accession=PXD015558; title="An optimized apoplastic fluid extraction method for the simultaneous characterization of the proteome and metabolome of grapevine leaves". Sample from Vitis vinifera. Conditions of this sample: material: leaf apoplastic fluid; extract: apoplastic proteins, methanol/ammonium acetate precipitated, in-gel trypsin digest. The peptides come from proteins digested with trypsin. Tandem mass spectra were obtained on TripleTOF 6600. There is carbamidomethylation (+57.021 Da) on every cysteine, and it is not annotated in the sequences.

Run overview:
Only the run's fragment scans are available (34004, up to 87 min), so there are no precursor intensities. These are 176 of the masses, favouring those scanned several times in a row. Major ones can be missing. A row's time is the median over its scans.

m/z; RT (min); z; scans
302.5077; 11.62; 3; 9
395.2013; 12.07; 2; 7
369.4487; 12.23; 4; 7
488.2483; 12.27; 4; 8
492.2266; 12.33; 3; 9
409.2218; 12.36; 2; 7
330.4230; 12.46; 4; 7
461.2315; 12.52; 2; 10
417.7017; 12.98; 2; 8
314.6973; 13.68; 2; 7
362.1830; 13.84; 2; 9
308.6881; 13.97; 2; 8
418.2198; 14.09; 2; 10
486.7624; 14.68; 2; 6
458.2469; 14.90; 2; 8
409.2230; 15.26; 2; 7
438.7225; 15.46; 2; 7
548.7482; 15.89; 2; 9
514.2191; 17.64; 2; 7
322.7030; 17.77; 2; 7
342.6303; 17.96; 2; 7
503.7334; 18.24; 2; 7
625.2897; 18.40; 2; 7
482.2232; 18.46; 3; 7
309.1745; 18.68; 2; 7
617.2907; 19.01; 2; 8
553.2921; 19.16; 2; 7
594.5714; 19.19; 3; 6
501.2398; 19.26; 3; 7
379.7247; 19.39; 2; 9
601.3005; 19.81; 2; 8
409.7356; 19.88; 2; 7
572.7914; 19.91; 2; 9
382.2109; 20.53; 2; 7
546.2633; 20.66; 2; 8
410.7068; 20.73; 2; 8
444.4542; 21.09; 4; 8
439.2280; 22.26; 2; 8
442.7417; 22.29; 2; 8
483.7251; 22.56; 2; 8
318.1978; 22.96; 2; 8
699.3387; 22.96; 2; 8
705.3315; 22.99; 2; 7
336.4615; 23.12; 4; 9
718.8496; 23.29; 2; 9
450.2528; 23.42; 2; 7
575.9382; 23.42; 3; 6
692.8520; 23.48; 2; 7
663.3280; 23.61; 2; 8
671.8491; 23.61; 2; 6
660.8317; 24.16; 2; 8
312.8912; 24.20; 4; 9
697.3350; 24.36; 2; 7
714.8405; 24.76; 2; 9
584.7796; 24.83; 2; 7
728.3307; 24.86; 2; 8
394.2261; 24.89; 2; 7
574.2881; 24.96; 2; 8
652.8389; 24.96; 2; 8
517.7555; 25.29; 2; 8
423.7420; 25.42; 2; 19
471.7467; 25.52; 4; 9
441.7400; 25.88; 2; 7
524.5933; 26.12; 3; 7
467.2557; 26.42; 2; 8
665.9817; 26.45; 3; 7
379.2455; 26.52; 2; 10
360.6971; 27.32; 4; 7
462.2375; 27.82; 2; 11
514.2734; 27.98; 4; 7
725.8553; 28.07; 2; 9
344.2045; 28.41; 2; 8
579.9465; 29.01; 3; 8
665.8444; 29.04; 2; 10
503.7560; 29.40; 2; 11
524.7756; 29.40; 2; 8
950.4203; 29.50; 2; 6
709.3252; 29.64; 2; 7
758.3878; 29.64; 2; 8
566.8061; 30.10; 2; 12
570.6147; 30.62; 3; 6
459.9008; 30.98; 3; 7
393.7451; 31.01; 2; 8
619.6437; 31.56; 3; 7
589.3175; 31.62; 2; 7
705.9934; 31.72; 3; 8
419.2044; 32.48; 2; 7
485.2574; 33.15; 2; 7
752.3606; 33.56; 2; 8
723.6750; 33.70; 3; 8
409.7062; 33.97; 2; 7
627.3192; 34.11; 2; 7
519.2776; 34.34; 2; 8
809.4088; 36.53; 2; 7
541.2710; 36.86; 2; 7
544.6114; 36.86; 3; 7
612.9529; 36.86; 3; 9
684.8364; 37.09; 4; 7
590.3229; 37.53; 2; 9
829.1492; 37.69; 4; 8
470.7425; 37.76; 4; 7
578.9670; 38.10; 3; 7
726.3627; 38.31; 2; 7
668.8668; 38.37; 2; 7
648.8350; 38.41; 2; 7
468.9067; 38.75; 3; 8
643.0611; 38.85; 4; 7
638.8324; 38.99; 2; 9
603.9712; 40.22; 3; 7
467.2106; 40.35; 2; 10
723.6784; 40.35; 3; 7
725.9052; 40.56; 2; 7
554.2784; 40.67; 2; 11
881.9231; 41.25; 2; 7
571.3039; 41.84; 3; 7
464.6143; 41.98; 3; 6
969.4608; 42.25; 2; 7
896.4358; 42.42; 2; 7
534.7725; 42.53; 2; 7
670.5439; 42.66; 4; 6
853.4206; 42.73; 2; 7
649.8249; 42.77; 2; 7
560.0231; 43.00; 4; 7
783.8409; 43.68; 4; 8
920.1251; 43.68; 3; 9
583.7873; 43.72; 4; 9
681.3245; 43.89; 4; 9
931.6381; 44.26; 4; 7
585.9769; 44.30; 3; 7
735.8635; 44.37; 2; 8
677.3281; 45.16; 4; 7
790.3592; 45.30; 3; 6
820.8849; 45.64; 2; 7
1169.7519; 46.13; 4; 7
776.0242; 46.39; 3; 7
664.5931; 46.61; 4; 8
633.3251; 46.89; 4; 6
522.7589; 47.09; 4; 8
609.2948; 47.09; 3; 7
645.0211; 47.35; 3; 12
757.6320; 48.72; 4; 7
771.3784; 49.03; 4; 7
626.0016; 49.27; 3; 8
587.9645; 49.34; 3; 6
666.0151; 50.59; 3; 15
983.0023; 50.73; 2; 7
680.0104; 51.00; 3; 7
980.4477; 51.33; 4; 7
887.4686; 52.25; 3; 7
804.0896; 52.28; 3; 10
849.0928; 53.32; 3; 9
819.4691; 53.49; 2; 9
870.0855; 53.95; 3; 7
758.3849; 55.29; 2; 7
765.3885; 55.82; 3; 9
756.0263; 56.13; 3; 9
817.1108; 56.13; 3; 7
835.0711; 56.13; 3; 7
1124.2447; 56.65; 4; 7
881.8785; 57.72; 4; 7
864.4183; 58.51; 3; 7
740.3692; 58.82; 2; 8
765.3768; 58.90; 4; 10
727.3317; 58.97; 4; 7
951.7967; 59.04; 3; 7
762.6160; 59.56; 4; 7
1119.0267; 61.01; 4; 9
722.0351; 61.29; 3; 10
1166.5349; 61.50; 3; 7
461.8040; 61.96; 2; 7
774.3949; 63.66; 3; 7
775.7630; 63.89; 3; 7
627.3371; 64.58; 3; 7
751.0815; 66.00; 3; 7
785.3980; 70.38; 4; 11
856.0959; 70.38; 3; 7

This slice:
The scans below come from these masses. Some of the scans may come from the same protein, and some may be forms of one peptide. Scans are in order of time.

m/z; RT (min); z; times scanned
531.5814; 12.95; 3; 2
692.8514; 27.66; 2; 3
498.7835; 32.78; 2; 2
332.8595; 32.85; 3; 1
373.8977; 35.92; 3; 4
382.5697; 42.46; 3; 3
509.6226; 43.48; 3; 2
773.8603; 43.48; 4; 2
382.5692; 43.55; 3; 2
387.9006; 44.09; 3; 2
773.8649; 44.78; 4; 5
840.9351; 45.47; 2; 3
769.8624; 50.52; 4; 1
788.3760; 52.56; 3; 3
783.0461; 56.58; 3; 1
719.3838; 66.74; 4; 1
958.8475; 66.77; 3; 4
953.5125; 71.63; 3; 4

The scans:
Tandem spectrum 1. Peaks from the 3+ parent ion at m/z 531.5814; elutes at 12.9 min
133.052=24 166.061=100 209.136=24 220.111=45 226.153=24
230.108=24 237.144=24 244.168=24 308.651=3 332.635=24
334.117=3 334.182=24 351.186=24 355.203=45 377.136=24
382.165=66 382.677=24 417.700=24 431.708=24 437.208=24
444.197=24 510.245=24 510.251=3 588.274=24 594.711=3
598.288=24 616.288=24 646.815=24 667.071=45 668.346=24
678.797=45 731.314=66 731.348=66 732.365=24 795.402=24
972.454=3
Peak assignments:
* 244.168 = y2 +PK
* 731.348 = y6
* 678.797 = y12²⁺
* 237.144 = b2 +VH
* 351.186 = b3 +N
* 616.288 = b6 +AGH
* 308.651 = b6²⁺
* 382.165 = b7²⁺ +M(+15.99)
* 431.708 = b8²⁺ +V
* 226.153 = y2-H2O
* 355.203 = y3-NH3
* 646.815 = y12-CH4SO²⁺
* 598.288 = b6-H2O
* 209.136 = a2
* 510.251 = p-CH4SO³⁺
Call: VHNAGHM(+15.99)VPM(+15.99)DQPK (90%)
Source protein: Carboxypeptidase (SCPL48_1, A0A438KG61)

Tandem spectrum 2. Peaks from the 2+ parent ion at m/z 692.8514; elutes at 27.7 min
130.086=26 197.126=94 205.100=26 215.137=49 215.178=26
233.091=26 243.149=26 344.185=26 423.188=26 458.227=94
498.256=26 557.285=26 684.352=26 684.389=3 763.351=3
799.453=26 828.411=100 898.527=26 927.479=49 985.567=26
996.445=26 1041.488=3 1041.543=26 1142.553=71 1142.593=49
Peak assignments:
* 498.256 = y4
* 684.352 = y6 +SV
* 828.411 = y8 +GS
* 927.479 = y9 +V
* 1041.543 = y10 +N
* 1142.553 = y11 +T
* 344.185 = b3 +(+42.01)-TVT
* 458.227 = b4 +N
* 557.285 = b5 +V
* 130.086 = y1-NH3
* 215.137 = a2
Call: (+42.01)-TVTNVGSSVSTYK (90%)
Source protein: Cucumisin (VIT_13s0019g02490, F6HNS9)

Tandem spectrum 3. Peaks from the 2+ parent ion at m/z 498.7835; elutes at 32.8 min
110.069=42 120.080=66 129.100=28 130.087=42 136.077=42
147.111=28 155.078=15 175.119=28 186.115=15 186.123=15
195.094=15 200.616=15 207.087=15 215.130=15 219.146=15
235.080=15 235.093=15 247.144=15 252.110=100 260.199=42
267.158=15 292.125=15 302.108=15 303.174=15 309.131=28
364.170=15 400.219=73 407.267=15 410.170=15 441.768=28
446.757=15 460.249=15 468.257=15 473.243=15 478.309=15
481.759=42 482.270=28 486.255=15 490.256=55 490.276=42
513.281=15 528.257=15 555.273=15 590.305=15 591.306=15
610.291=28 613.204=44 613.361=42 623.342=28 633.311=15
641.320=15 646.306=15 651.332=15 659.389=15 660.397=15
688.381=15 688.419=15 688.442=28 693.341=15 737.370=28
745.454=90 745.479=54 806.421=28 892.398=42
Peak assignments:
* 147.111 = y1 +K
* 260.199 = y2 +L
* 407.267 = y3 +F
* 478.309 = y4 +A
* 688.442 = y6 +PL
* 745.454 = y7 +G
* 441.768 = y8²⁺ +H
* 252.110 = b2 +NH
* 309.131 = b3 +G
* 590.305 = b6 +PLA
* 737.370 = b7 +F
* 129.100 = y1-H2O
* 130.087 = y1-NH3
* 235.080 = b2-NH3
* 490.276 = p-NH3²⁺
* 110.069 = immonium H
* 120.080 = immonium F
Call: NHGPLAFLK (99%)
Source protein: Carboxypeptidase (SCPL48_1, A0A438KG61)

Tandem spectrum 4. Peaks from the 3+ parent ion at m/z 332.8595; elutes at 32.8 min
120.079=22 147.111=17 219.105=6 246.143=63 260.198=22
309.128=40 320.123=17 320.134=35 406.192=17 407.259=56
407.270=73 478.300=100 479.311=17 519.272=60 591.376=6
Same neutral mass as scan 3, in a different charge state and at about the same time. Shared peaks include scan 3's b3, y1, y2, y3 and y4.
Peak assignments:
* 147.111 = y1 +K
* 260.198 = y2 +L
* 407.270 = y3 +F
* 478.300 = y4 +A
* 591.376 = y5 +L
* 309.128 = b3 +NHG
* 406.192 = b4 +P
* 519.272 = b5 +L
* 120.079 = immonium F
* 479.311 = y4 13C
Call: NHGPLAFLK (99%)
Source protein: Carboxypeptidase (SCPL48_1, A0A438KG61)

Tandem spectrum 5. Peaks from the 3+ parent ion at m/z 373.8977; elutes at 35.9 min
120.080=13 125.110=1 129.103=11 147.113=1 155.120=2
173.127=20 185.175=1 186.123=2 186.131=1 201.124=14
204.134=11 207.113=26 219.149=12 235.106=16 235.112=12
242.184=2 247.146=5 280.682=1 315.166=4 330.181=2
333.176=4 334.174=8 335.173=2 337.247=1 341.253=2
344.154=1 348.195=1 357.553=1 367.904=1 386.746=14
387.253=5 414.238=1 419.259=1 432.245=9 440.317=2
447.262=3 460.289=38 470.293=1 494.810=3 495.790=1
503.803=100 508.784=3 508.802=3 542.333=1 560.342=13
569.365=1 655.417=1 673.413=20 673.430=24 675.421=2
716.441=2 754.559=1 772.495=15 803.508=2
Peak assignments:
* 147.113 = y1 +K
* 204.134 = y2 +G
* 333.176 = y3 +E
* 432.245 = y4 +V
* 280.682 = y5²⁺ +K
* 673.430 = y6 +L
* 772.495 = y7 +V
* 386.746 = y7²⁺
* 460.289 = y8²⁺ +F
* 503.803 = y9²⁺ +S
* 201.124 = b2 +LS
* 348.195 = b3 +F
* 447.262 = b4 +V
* 560.342 = b5 +L
* 129.103 = y1-H2O
* 186.123 = y2-H2O
* 315.166 = y3-H2O
* 414.238 = y4-H2O
* 655.417 = y6-H2O
* 330.181 = b3-H2O
* 542.333 = b5-H2O
* 173.127 = a2
* 367.904 = p-H2O³⁺
* 207.113 = int. SF-CO
* 219.149 = int. FV-CO
* 235.106 = int. SF
* 242.184 = int. LK
* 247.146 = int. FV
* 334.174 = int. SFV
* 341.253 = int. VLK
* 470.293 = int. LKVE
* 120.080 = immonium F
* 335.173 = int. SFV 13C
* 387.253 = y7²⁺ 13C
Call: LSFVLKVEGK (99%)
Source protein: Cucumisin (VIT_13s0019g02490, F6HNS9)

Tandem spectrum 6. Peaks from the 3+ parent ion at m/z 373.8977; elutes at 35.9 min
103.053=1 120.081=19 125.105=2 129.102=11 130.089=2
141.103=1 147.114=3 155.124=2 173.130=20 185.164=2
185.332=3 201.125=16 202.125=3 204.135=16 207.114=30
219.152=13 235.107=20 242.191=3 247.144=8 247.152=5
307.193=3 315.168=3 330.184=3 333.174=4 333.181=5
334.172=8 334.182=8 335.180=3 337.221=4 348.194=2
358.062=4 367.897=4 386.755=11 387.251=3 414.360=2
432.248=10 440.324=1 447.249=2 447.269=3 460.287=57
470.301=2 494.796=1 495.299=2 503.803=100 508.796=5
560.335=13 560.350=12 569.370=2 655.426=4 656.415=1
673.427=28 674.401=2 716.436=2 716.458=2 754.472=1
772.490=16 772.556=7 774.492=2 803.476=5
The same precursor as scan 5 and at about the same time. Shared peaks include that scan's y2, y3, y4, y6, y7, y7²⁺, y8²⁺ and y9²⁺.
Peak assignments:
* 147.114 = y1 +K
* 204.135 = y2 +G
* 333.174 = y3 +E
* 432.248 = y4 +V
* 560.335 = y5 +K
* 673.427 = y6 +L
* 337.221 = y6²⁺
* 772.490 = y7 +V
* 386.755 = y7²⁺
* 460.287 = y8²⁺ +F
* 307.193 = y8³⁺
* 503.803 = y9²⁺ +S
* 201.125 = b2 +LS
* 348.194 = b3 +F
* 447.269 = b4 +V
* 560.350 = b5 +L
* 129.102 = y1-H2O
* 130.089 = y1-NH3
* 315.168 = y3-H2O
* 655.426 = y6-H2O
* 656.415 = y6-NH3
* 754.472 = y7-H2O
* 494.796 = y9-H2O²⁺
* 495.299 = y9-NH3²⁺
* 330.184 = b3-H2O
* 173.130 = a2
* 367.897 = p-H2O³⁺
* 207.114 = int. SF-CO
* 219.152 = int. FV-CO
* 235.107 = int. SF
* 242.191 = int. LK
* 247.144 = int. FV
* 334.182 = int. SFV
* 440.324 = int. VLKV
* 470.301 = int. LKVE
* 120.081 = immonium F
* 202.125 = b2 13C
* 335.180 = int. SFV 13C
* 387.251 = y7²⁺ 13C
Call: LSFVLKVEGK (99%)
Source protein: Cucumisin (VIT_13s0019g02490, F6HNS9)

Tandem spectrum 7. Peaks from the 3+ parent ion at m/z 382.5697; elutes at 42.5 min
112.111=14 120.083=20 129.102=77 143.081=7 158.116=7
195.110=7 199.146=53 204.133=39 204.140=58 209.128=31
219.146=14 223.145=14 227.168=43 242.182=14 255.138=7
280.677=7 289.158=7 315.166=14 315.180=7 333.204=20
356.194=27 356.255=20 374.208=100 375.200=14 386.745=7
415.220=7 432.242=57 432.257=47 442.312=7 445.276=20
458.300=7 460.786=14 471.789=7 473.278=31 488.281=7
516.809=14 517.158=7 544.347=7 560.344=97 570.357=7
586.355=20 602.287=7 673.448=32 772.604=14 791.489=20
Relative to scan 5, this peptide measures about 26.02 Da heavier. The peaks in common include that scan's y2, y4, y5²⁺ and y7²⁺. Shifted by that mass: scan 5's b3 to 374.208, b4 to 473.278, b5 to 586.355.
Peak assignments:
* 204.133 = y2 +GK
* 432.242 = y4 +VE
* 560.344 = y5 +K
* 280.677 = y5²⁺
* 673.448 = y6 +L
* 386.745 = y7²⁺ +V
* 374.208 = b3 +(+26.02)-LSF
* 473.278 = b4 +V
* 586.355 = b5 +L
* 471.789 = b8²⁺ +KVE
* 129.102 = y1-H2O
* 315.166 = y3-H2O
* 415.220 = y4-NH3
* 209.128 = b2-H2O
* 356.194 = b3-H2O
* 112.111 = a1
* 199.146 = a2
* 445.276 = a4
* 242.182 = int. LK
* 120.083 = immonium F
Call: (+26.02)-LSFVLKVEGK (85%)
Source protein: Cucumisin (VIT_13s0019g02490, F6HNS9)

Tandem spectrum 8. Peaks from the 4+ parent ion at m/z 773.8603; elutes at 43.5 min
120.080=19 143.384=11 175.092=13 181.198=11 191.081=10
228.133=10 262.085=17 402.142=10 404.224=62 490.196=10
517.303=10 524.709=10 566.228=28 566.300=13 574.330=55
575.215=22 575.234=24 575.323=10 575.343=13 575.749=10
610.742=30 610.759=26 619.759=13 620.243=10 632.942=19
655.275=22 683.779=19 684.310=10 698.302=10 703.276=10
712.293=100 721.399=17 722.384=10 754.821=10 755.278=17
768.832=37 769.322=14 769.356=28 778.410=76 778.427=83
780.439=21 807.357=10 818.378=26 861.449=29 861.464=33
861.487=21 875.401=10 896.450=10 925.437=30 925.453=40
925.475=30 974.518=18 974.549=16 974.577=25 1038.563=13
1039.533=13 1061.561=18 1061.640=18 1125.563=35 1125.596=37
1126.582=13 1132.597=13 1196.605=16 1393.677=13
Peak assignments:
* 404.224 = y4
* 517.303 = y5 +L
* 574.330 = y6 +G
* 721.399 = y7 +F
* 778.427 = y8 +G
* 925.453 = y9 +M(+15.99)
* 1038.563 = y10 +L
* 1125.563 = y11 +S
* 1196.605 = y12 +A
* 490.196 = b10²⁺
* 619.759 = b13²⁺ +STA
* 655.275 = b14²⁺ +A
* 683.779 = b15²⁺ +G
* 712.293 = b16²⁺ +G
* 768.832 = b17²⁺ +L
* 818.378 = b18²⁺ +V
* 875.401 = b19²⁺ +N
* 632.942 = b20³⁺ +M(+15.99)
* 861.464 = y9-CH4SO
* 974.549 = y10-CH4SO
* 1061.561 = y11-CH4SO
* 1132.597 = y12-CH4SO
* 1393.677 = y14-CH4SO
* 524.709 = b11-H2O²⁺
* 575.234 = b12-H2O²⁺
* 610.742 = b13-H2O²⁺
* 703.276 = b16-H2O²⁺
* 769.356 = p-H2O⁴⁺
* 228.133 = int. GGL
* 262.085 = int. NM(+15.99)
* 120.080 = immonium F
* 769.322 = b17²⁺ 13C
* 1126.582 = y11 13C
Call: DSDGHGTHTASTAAGGLVNM(+15.99)ASLM(+15.99)GFGLGTAR (99%)
Source protein: Cucumisin (VIT_13s0019g02490, F6HNS9)

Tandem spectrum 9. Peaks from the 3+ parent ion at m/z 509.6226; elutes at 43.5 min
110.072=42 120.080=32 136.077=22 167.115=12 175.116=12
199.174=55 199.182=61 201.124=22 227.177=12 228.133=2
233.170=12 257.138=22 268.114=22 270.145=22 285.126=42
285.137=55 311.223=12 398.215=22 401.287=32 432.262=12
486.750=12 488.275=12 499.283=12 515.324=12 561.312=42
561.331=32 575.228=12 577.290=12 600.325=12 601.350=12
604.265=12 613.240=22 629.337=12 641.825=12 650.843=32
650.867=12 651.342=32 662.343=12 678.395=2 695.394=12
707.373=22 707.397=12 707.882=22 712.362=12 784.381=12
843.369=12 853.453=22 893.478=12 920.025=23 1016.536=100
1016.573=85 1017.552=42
Peak assignments:
* 175.116 = y1 +R
* 401.287 = y3 +IL
* 561.312 = y4 +C
* 1016.573 = y9
* 577.290 = y10²⁺ +H
* 650.843 = y11²⁺ +F
* 707.397 = y12²⁺ +I
* 227.177 = b2 +II
* 695.394 = b6
* 853.453 = b8 +TG
* 641.825 = y11-H2O²⁺
* 199.182 = a2
* 398.215 = int. IFH
* 110.072 = immonium H
* 120.080 = immonium F
* 651.342 = y11²⁺ 13C
Call: IIFHPSTGLCILR (98%)
Source protein: Glycoside hydrolase family 5 domain-containing protein (CK203_031390, A0A438I8U7)

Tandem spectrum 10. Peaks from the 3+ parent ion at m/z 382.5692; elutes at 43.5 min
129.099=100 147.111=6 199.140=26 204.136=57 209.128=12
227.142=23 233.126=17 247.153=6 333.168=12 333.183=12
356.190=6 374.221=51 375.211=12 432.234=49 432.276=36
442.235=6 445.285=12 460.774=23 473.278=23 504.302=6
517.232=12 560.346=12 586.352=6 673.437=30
The same precursor as scan 7. Shared peaks include that scan's b4, b5, y2, y4, y5 and y6.
Peak assignments:
* 147.111 = y1 +K
* 204.136 = y2 +G
* 333.183 = y3 +E
* 432.234 = y4 +V
* 560.346 = y5 +K
* 673.437 = y6 +L
* 227.142 = b2 +(+26.02)-LS
* 374.221 = b3 +F
* 473.278 = b4 +V
* 586.352 = b5 +L
* 209.128 = b2-H2O
* 356.190 = b3-H2O
* 199.140 = a2
* 445.285 = a4
Call: (+26.02)-LSFVLKVEGK (90%)
Source protein: Cucumisin (VIT_13s0019g02490, F6HNS9)

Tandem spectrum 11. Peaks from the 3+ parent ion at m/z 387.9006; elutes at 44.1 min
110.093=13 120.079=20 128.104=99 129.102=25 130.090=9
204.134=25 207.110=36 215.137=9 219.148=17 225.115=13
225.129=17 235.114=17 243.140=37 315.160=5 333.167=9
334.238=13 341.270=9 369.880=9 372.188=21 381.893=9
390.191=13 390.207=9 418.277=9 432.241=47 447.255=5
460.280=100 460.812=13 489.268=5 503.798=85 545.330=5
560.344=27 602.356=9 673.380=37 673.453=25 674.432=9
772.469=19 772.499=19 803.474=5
Against scan 5, the neutral mass is about 42.01 Da heavier. The peaks in common include scan 5's y2, y3, y4, y7, y8²⁺ and y9²⁺. Moved by the same mass: scan 5's b2 to 243.140, b3 to 390.207, b4 to 489.268, b5 to 602.356.
Peak assignments:
* 204.134 = y2 +GK
* 333.167 = y3 +E
* 432.241 = y4 +V
* 560.344 = y5 +K
* 772.499 = y7 +VL
* 460.280 = y8²⁺ +F
* 503.798 = y9²⁺ +S
* 243.140 = b2 +(+42.01)-LS
* 390.207 = b3 +F
* 489.268 = b4 +V
* 602.356 = b5 +L
* 129.102 = y1-H2O
* 130.090 = y1-NH3
* 315.160 = y3-H2O
* 225.129 = b2-H2O
* 372.188 = b3-H2O
* 128.104 = a1
* 215.137 = a2
* 381.893 = p-H2O³⁺
* 447.255 = int. SFVL
* 120.079 = immonium F
Call: (+42.01)-LSFVLKVEGK (85%)
Source protein: Cucumisin (VIT_13s0019g02490, F6HNS9)

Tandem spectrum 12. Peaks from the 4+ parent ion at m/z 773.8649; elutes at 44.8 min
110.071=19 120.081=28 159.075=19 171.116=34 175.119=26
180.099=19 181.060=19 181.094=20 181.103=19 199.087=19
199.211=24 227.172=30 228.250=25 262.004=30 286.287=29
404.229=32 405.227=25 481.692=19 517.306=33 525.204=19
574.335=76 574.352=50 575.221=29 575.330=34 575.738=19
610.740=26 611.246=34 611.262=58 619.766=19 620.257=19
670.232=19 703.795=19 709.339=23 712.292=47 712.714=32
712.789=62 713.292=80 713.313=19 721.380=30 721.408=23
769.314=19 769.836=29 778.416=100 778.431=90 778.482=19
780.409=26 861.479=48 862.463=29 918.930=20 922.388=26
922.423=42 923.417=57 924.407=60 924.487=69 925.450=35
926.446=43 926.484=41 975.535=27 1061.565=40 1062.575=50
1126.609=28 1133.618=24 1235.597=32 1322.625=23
The same precursor as scan 8. Recurring here: that scan's b13²⁺, b16²⁺, y4, y5, y6, y7, y8 and y9.
Peak assignments:
* 175.119 = y1 +R
* 404.229 = y4 +GTA
* 517.306 = y5 +L
* 574.335 = y6 +G
* 721.408 = y7 +F
* 778.416 = y8 +G
* 925.450 = y9 +M(+15.99)
* 670.232 = b7
* 619.766 = b13²⁺
* 712.292 = b16²⁺ +AGG
* 1061.565 = y11-CH4SO
* 918.930 = y19-H2O²⁺
* 575.221 = b12-H2O²⁺
* 610.740 = b13-H2O²⁺
* 110.071 = immonium H
* 120.081 = immonium F
* 575.330 = y6 13C
* 611.246 = b13-H2O²⁺ 13C
* 620.257 = b13²⁺ 13C
* 712.789 = b16²⁺ 13C
* 713.292 = b16²⁺ 13C2
* 1062.575 = y11-CH4SO 13C
Call: DSDGHGTHTASTAAGGLVNM(+15.99)ASLM(+15.99)GFGLGTAR (90%)
Source protein: Cucumisin (VIT_13s0019g02490, F6HNS9)

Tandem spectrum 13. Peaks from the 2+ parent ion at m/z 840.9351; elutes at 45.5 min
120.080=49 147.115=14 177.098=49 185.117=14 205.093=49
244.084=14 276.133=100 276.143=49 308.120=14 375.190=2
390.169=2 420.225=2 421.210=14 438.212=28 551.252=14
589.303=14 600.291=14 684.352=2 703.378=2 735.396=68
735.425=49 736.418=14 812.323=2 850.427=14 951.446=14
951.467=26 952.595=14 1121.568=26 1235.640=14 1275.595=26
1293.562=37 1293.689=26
Peak assignments:
* 147.115 = y1 +K
* 735.396 = y6
* 850.427 = y7 +D
* 951.467 = y8 +T
* 1121.568 = y10 +GL
* 1235.640 = y11 +N
* 703.378 = y13²⁺ +IG
* 205.093 = b2 +GF
* 276.133 = b3 +A
* 420.225 = y3-H2O
* 421.210 = y3-NH3
* 1275.595 = y12-NH3
* 600.291 = b7-NH3
* 177.098 = a2
* 589.303 = int. PSIQY
* 120.080 = immonium F
Call: GFAIGNGLTDPSIQYK (99%)
Source protein: Carboxypeptidase (SCPL48_1, A0A438KG61)

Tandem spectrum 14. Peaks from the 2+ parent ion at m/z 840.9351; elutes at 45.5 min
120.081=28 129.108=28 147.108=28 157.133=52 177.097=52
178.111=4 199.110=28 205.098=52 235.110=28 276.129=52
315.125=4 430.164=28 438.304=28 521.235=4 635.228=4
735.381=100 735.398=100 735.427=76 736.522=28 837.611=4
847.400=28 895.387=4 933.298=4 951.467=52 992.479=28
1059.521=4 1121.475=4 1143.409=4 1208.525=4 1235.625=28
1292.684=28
Same precursor as scan 13 and at about the same time. Shared peaks include scan 13's b2, b3, y6, y8 and y11.
Peak assignments:
* 147.108 = y1 +K
* 735.398 = y6
* 951.467 = y8 +TD
* 1235.625 = y11 +NGL
* 1292.684 = y12 +G
* 205.098 = b2 +GF
* 276.129 = b3 +A
* 177.097 = a2
* 120.081 = immonium F
Call: GFAIGNGLTDPSIQYK (90%)
Source protein: Carboxypeptidase (SCPL48_1, A0A438KG61)

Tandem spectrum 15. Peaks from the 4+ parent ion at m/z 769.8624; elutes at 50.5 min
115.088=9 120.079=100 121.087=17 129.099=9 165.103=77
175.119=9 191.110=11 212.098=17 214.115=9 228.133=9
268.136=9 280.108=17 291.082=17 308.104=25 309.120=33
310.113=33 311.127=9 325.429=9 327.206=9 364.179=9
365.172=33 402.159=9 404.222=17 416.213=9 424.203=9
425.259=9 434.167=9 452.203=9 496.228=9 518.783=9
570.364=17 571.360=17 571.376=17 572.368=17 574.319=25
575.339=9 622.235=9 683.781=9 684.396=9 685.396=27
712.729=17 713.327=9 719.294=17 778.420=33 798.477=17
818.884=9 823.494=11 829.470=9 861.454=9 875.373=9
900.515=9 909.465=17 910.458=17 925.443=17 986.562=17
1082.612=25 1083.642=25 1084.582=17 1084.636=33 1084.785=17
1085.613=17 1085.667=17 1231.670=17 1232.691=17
Peak assignments:
* 175.119 = y1 +R
* 404.222 = y4 +GTA
* 574.319 = y6 +GL
* 778.420 = y8 +GF
* 909.465 = y9 +M
* 683.781 = b15²⁺
* 875.373 = b19²⁺
* 165.103 = y3-H2O²⁺
* 818.884 = y16-NH3²⁺
* 228.133 = int. GGL
* 310.113 = int. DGH
* 327.206 = int. LVN
* 120.079 = immonium F
* 910.458 = y9 13C
Call: DSDGHGTHTASTAAGGLVNM(+15.99)ASLMGFGLGTAR (35%); DSDGHGTHTASTAAGGLVNMASLM(+15.99)GFGLGTAR (25%)
The site of the modification is ambiguous.
Source protein: Cucumisin (VIT_13s0019g02490, F6HNS9), if the peptide is right

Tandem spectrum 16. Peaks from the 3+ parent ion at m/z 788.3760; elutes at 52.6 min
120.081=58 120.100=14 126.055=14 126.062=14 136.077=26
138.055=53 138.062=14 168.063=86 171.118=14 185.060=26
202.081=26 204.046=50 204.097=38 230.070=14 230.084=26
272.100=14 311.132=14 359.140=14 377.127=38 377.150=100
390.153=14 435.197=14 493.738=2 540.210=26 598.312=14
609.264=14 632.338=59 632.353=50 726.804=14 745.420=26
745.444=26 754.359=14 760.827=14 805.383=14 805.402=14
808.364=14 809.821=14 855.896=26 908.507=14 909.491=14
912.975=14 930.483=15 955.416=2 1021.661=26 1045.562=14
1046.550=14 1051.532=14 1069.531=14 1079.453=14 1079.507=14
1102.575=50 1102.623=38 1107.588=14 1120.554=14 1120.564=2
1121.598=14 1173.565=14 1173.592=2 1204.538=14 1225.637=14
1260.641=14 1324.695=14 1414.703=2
Peak assignments:
* 632.353 = y6
* 745.444 = y7 +I
* 908.507 = y8 +Y
* 1045.562 = y9 +H
* 1102.575 = y10 +G
* 1173.592 = y11 +A
* 805.383 = y15²⁺
* 855.896 = y16²⁺ +T
* 230.084 = b2 +ND
* 377.150 = b3 +F
* 540.210 = b4 +Y
* 754.359 = b6 +IT
* 809.821 = b14²⁺
* 359.140 = b3-H2O
* 202.081 = a2
* 120.081 = immonium F
* 136.077 = immonium Y
* 1046.550 = y9 13C
Call: NDFYITGESYAGHYIPAFAAR (99%)
Source protein: Carboxypeptidase (SCPL48_1, A0A438KG61)

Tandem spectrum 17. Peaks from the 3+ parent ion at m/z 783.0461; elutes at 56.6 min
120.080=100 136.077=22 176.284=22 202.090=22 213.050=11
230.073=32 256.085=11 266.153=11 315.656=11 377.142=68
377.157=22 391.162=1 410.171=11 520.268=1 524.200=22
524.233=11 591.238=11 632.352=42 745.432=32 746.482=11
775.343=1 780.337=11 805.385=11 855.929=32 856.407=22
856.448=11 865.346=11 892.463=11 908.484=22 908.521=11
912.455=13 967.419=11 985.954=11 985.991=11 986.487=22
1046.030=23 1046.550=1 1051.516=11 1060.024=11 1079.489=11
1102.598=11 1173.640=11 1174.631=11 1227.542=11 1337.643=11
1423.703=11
Peak assignments:
* 632.352 = y6
* 745.432 = y7 +I
* 908.484 = y8 +Y
* 1102.598 = y10 +GH
* 1173.640 = y11 +A
* 1423.703 = y13 +SY
* 805.385 = y15²⁺ +GE
* 855.929 = y16²⁺ +T
* 912.455 = y17²⁺ +I
* 985.991 = y18²⁺ +F
* 230.073 = b2 +ND
* 377.142 = b3 +F
* 524.200 = b4 +F
* 1051.516 = b19²⁺
* 213.050 = b2-NH3
* 1227.542 = b11-H2O
* 410.171 = int. DFF
* 120.080 = immonium F
* 136.077 = immonium Y
* 986.487 = y18²⁺ 13C
* 1174.631 = y11 13C
Call: NDFFITGESYAGHYIPAFAAR (99%)
Source protein: a variant or close relative of Carboxypeptidase (SCPL48_1, A0A438KG61)

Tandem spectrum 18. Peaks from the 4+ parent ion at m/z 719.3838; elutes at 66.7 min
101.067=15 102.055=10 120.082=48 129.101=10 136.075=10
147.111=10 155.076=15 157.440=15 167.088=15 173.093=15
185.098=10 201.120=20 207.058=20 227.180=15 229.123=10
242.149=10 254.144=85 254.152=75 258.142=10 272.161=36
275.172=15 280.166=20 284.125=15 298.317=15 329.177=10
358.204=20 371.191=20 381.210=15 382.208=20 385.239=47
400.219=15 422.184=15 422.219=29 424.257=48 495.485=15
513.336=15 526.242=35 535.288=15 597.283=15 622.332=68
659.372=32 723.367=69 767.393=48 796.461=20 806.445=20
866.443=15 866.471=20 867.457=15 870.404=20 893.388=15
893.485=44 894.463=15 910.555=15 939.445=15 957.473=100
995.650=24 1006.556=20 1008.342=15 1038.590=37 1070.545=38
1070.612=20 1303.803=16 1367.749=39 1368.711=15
Peak assignments:
* 147.111 = y1 +K
* 275.172 = y2 +Q
* 422.219 = y3 +M(+15.99)
* 535.288 = y4 +L
* 622.332 = y5 +S
* 723.367 = y6 +T
* 870.404 = y7 +F
* 957.473 = y8 +S
* 1070.545 = y9 +L
* 1367.749 = y12 +PSI
* 173.093 = b2 +AT
* 272.161 = b3 +V
* 385.239 = b4 +I
* 129.101 = y1-H2O
* 258.142 = y2-NH3
* 358.204 = y3-CH4SO
* 659.372 = y6-CH4SO
* 806.445 = y7-CH4SO
* 893.485 = y8-CH4SO
* 939.445 = y8-H2O
* 1006.556 = y9-CH4SO
* 155.076 = b2-H2O
* 254.152 = b3-H2O
* 424.257 = b5-H2O
* 201.120 = int. TV
* 227.180 = int. IL
* 229.123 = int. VE
* 242.149 = int. IQ
* 284.125 = int. PEG
* 371.191 = int. EIQ
* 102.055 = immonium E
* 120.082 = immonium F
Call: ATVIGAPEGLEIQVEPSILSFTSLM(+15.99)QK (99%)
Source protein: Cucumisin (VIT_13s0019g02490, F6HNS9)

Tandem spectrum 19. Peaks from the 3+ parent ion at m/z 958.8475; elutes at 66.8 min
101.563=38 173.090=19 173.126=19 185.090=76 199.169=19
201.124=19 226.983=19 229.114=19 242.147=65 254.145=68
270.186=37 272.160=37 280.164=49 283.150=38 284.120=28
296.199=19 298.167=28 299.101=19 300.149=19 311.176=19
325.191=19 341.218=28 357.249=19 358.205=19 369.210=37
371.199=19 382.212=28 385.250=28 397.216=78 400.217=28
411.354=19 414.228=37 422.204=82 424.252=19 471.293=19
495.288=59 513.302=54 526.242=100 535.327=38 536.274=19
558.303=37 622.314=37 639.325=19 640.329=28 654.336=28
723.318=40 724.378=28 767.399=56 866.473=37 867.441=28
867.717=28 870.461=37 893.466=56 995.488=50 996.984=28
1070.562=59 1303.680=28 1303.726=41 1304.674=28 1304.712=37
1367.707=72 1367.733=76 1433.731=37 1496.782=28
Same neutral mass as scan 18, at another charge and at about the same time. The peaks in common include that scan's b2, b3, y9 and y12.
Peak assignments:
* 422.204 = y3 +M(+15.99)QK
* 622.314 = y5 +SL
* 870.461 = y7 +FT
* 1070.562 = y9 +LS
* 1367.733 = y12 +PSI
* 1496.782 = y13 +E
* 173.090 = b2 +AT
* 272.160 = b3 +V
* 385.250 = b4 +I
* 513.302 = b6 +GA
* 358.205 = y3-CH4SO
* 471.293 = y4-CH4SO
* 893.466 = y8-CH4SO
* 1303.726 = y12-CH4SO
* 254.145 = b3-H2O
* 424.252 = b5-H2O
* 495.288 = b6-H2O
* 357.249 = a4
* 242.147 = int. IGA
* 270.186 = int. VIG
* 284.120 = int. PEG
* 341.218 = int. IQV
* 371.199 = int. EIQ
* 1304.712 = y12-CH4SO 13C
Call: ATVIGAPEGLEIQVEPSILSFTSLM(+15.99)QK (90%)
Source protein: Cucumisin (VIT_13s0019g02490, F6HNS9)

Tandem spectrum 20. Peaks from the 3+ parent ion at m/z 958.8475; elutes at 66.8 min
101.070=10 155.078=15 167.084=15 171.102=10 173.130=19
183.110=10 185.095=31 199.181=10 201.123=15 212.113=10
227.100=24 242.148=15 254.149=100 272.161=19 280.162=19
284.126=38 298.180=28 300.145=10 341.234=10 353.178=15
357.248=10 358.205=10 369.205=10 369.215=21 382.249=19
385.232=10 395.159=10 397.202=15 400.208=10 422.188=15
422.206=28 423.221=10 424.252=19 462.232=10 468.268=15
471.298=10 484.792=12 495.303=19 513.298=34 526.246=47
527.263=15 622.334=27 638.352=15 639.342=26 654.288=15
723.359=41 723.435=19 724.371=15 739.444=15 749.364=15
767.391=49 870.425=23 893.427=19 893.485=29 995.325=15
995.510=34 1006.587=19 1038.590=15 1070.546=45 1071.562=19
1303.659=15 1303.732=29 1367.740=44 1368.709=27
The same precursor as scan 19 and at about the same time. Recurring here: that scan's b3, b6, y3, y9 and y12.
Peak assignments:
* 422.206 = y3 +M(+15.99)QK
* 622.334 = y5 +SL
* 723.359 = y6 +T
* 870.425 = y7 +F
* 1070.546 = y9 +LS
* 1367.740 = y12 +PSI
* 272.161 = b3 +ATV
* 385.232 = b4 +I
* 513.298 = b6 +GA
* 358.205 = y3-CH4SO
* 353.178 = y6-H2O²⁺
* 527.263 = y9-NH3²⁺
* 1303.732 = y12-CH4SO
* 155.078 = b2-H2O
* 254.149 = b3-H2O
* 424.252 = b5-H2O
* 495.303 = b6-H2O
* 357.248 = a4
* 242.148 = int. IGA
* 284.126 = int. PEG
* 397.202 = int. PEGL
* 526.246 = int. PEGLE
* 101.070 = immonium Q
* 724.371 = y6 13C
* 1071.562 = y9 13C
Call: ATVIGAPEGLEIQVEPSILSFTSLM(+15.99)QK (90%)
Source protein: Cucumisin (VIT_13s0019g02490, F6HNS9)

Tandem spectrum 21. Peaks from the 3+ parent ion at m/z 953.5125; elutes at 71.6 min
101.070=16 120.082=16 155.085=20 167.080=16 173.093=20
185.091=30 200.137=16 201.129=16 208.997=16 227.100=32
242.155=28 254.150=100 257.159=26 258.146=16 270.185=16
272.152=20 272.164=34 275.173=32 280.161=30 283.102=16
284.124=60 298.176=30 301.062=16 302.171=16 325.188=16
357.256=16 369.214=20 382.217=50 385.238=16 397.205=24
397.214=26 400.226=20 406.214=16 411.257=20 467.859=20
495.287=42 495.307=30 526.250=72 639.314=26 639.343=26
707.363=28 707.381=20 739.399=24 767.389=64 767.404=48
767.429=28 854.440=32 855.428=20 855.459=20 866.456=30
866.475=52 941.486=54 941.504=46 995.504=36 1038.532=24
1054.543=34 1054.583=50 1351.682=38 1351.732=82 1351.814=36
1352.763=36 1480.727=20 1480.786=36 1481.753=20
Relative to scan 18, the neutral mass is about 15.99 Da lighter. Recurring here: that scan's b2, b3, b4 and y2. Moved by the same mass: that scan's y6 to 707.381, y8 to 941.486, y9 to 1054.543, y12 to 1351.732.
Peak assignments:
* 275.173 = y2 +QK
* 406.214 = y3 +M
* 707.381 = y6 +TSL
* 854.440 = y7 +F
* 941.486 = y8 +S
* 1054.543 = y9 +L
* 1351.732 = y12 +PSI
* 1480.786 = y13 +E
* 173.093 = b2 +AT
* 272.164 = b3 +V
* 385.238 = b4 +I
* 739.399 = b8
* 1038.532 = b11 +GLE
* 257.159 = y2-H2O
* 258.146 = y2-NH3
* 155.085 = b2-H2O
* 254.150 = b3-H2O
* 495.287 = b6-H2O
* 357.256 = a4
* 242.155 = int. IGA
* 270.185 = int. VIG
* 284.124 = int. PEG
* 298.176 = int. PSI
* 302.171 = int. TSL
* 397.214 = int. PEGL
* 411.257 = int. PSIL
* 526.250 = int. PEGLE
* 639.343 = int. PEGLEI
* 101.070 = immonium Q
* 120.082 = immonium F
Call: ATVIGAPEGLEIQVEPSILSFTSLMQK (99%)
Source protein: Cucumisin (VIT_13s0019g02490, F6HNS9)

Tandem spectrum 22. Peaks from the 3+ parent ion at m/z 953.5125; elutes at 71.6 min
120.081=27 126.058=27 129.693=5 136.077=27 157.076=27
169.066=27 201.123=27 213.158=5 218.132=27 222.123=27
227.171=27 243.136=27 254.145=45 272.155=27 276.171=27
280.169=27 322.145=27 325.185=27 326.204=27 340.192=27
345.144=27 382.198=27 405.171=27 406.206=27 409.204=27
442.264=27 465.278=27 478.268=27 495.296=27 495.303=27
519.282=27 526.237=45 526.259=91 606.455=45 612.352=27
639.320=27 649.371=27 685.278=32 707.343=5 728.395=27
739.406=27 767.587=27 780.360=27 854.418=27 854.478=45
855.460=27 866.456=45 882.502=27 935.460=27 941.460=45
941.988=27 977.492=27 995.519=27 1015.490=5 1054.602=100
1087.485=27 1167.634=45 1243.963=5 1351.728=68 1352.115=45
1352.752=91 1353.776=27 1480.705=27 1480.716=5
Same precursor as scan 21 and at about the same time. Recurring here: that scan's b8, y3 and y12.
Peak assignments:
* 406.206 = y3 +MQK
* 519.282 = y4 +L
* 707.343 = y6 +TS
* 854.418 = y7 +F
* 941.460 = y8 +S
* 1054.602 = y9 +L
* 1167.634 = y10 +I
* 1351.728 = y12 +PS
* 1480.716 = y13 +E
* 854.478 = y15²⁺ +QV
* 272.155 = b3 +ATV
* 442.264 = b5 +IG
* 739.406 = b8 +APE
* 254.145 = b3-H2O
* 495.296 = b6-H2O
* 526.237 = int. PEGLE
* 639.320 = int. PEGLEI
* 120.081 = immonium F
* 1352.752 = y12 13C
* 1353.776 = y12 13C2
Call: ATVIGAPEGLEIQVEPSILSFTSLMQK (90%)
Source protein: Cucumisin (VIT_13s0019g02490, F6HNS9)

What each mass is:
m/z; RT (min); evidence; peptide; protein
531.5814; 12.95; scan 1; VHNAGHM(+15.99)VPM(+15.99)DQPK; Carboxypeptidase (A0A438KG61)
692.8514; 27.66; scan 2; (+42.01)-TVTNVGSSVSTYK; Cucumisin (F6HNS9)
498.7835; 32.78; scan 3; NHGPLAFLK; Carboxypeptidase (A0A438KG61)
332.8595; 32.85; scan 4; NHGPLAFLK; Carboxypeptidase (A0A438KG61)
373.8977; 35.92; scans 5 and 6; LSFVLKVEGK; Cucumisin (F6HNS9)
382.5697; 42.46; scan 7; (+26.02)-LSFVLKVEGK; Cucumisin (F6HNS9)
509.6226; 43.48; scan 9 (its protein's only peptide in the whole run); IIFHPSTGLCILR; Glycoside hydrolase family 5 domain-containing protein (A0A438I8U7) (rests on one peptide)
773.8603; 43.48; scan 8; DSDGHGTHTASTAAGGLVNM(+15.99)ASLM(+15.99)GFGLGTAR; Cucumisin (F6HNS9)
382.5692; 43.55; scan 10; (+26.02)-LSFVLKVEGK; Cucumisin (F6HNS9)
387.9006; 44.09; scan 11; (+42.01)-LSFVLKVEGK; Cucumisin (F6HNS9)
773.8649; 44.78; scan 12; DSDGHGTHTASTAAGGLVNM(+15.99)ASLM(+15.99)GFGLGTAR; Cucumisin (F6HNS9)
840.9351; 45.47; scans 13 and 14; GFAIGNGLTDPSIQYK; Carboxypeptidase (A0A438KG61)
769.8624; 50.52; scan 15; DSDGHGTHTASTAAGGLVNM(+15.99)ASLMGFGLGTAR (only a guess); Cucumisin (F6HNS9), if the peptide is right
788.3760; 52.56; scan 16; NDFYITGESYAGHYIPAFAAR; Carboxypeptidase (A0A438KG61)
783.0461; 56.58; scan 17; NDFFITGESYAGHYIPAFAAR; a variant or close relative of Carboxypeptidase (A0A438KG61)
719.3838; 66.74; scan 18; ATVIGAPEGLEIQVEPSILSFTSLM(+15.99)QK; Cucumisin (F6HNS9)
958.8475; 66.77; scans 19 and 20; ATVIGAPEGLEIQVEPSILSFTSLM(+15.99)QK; Cucumisin (F6HNS9)
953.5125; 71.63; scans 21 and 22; ATVIGAPEGLEIQVEPSILSFTSLMQK; Cucumisin (F6HNS9)

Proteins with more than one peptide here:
- Scans 1, 3, 4, 13, 14, 16 and 17: 5 peptides of Carboxypeptidase (SCPL48_1, A0A438KG61) or of its close relatives.
- Scans 2, 5, 6, 7, 8, 10, 11, 12, 18, 19, 20, 21 and 22: 4 peptides of Cucumisin (VIT_13s0019g02490, F6HNS9). These scans cover residues 661-710 and 942-973 of its 1485 residues. Scan 15 may belong here too.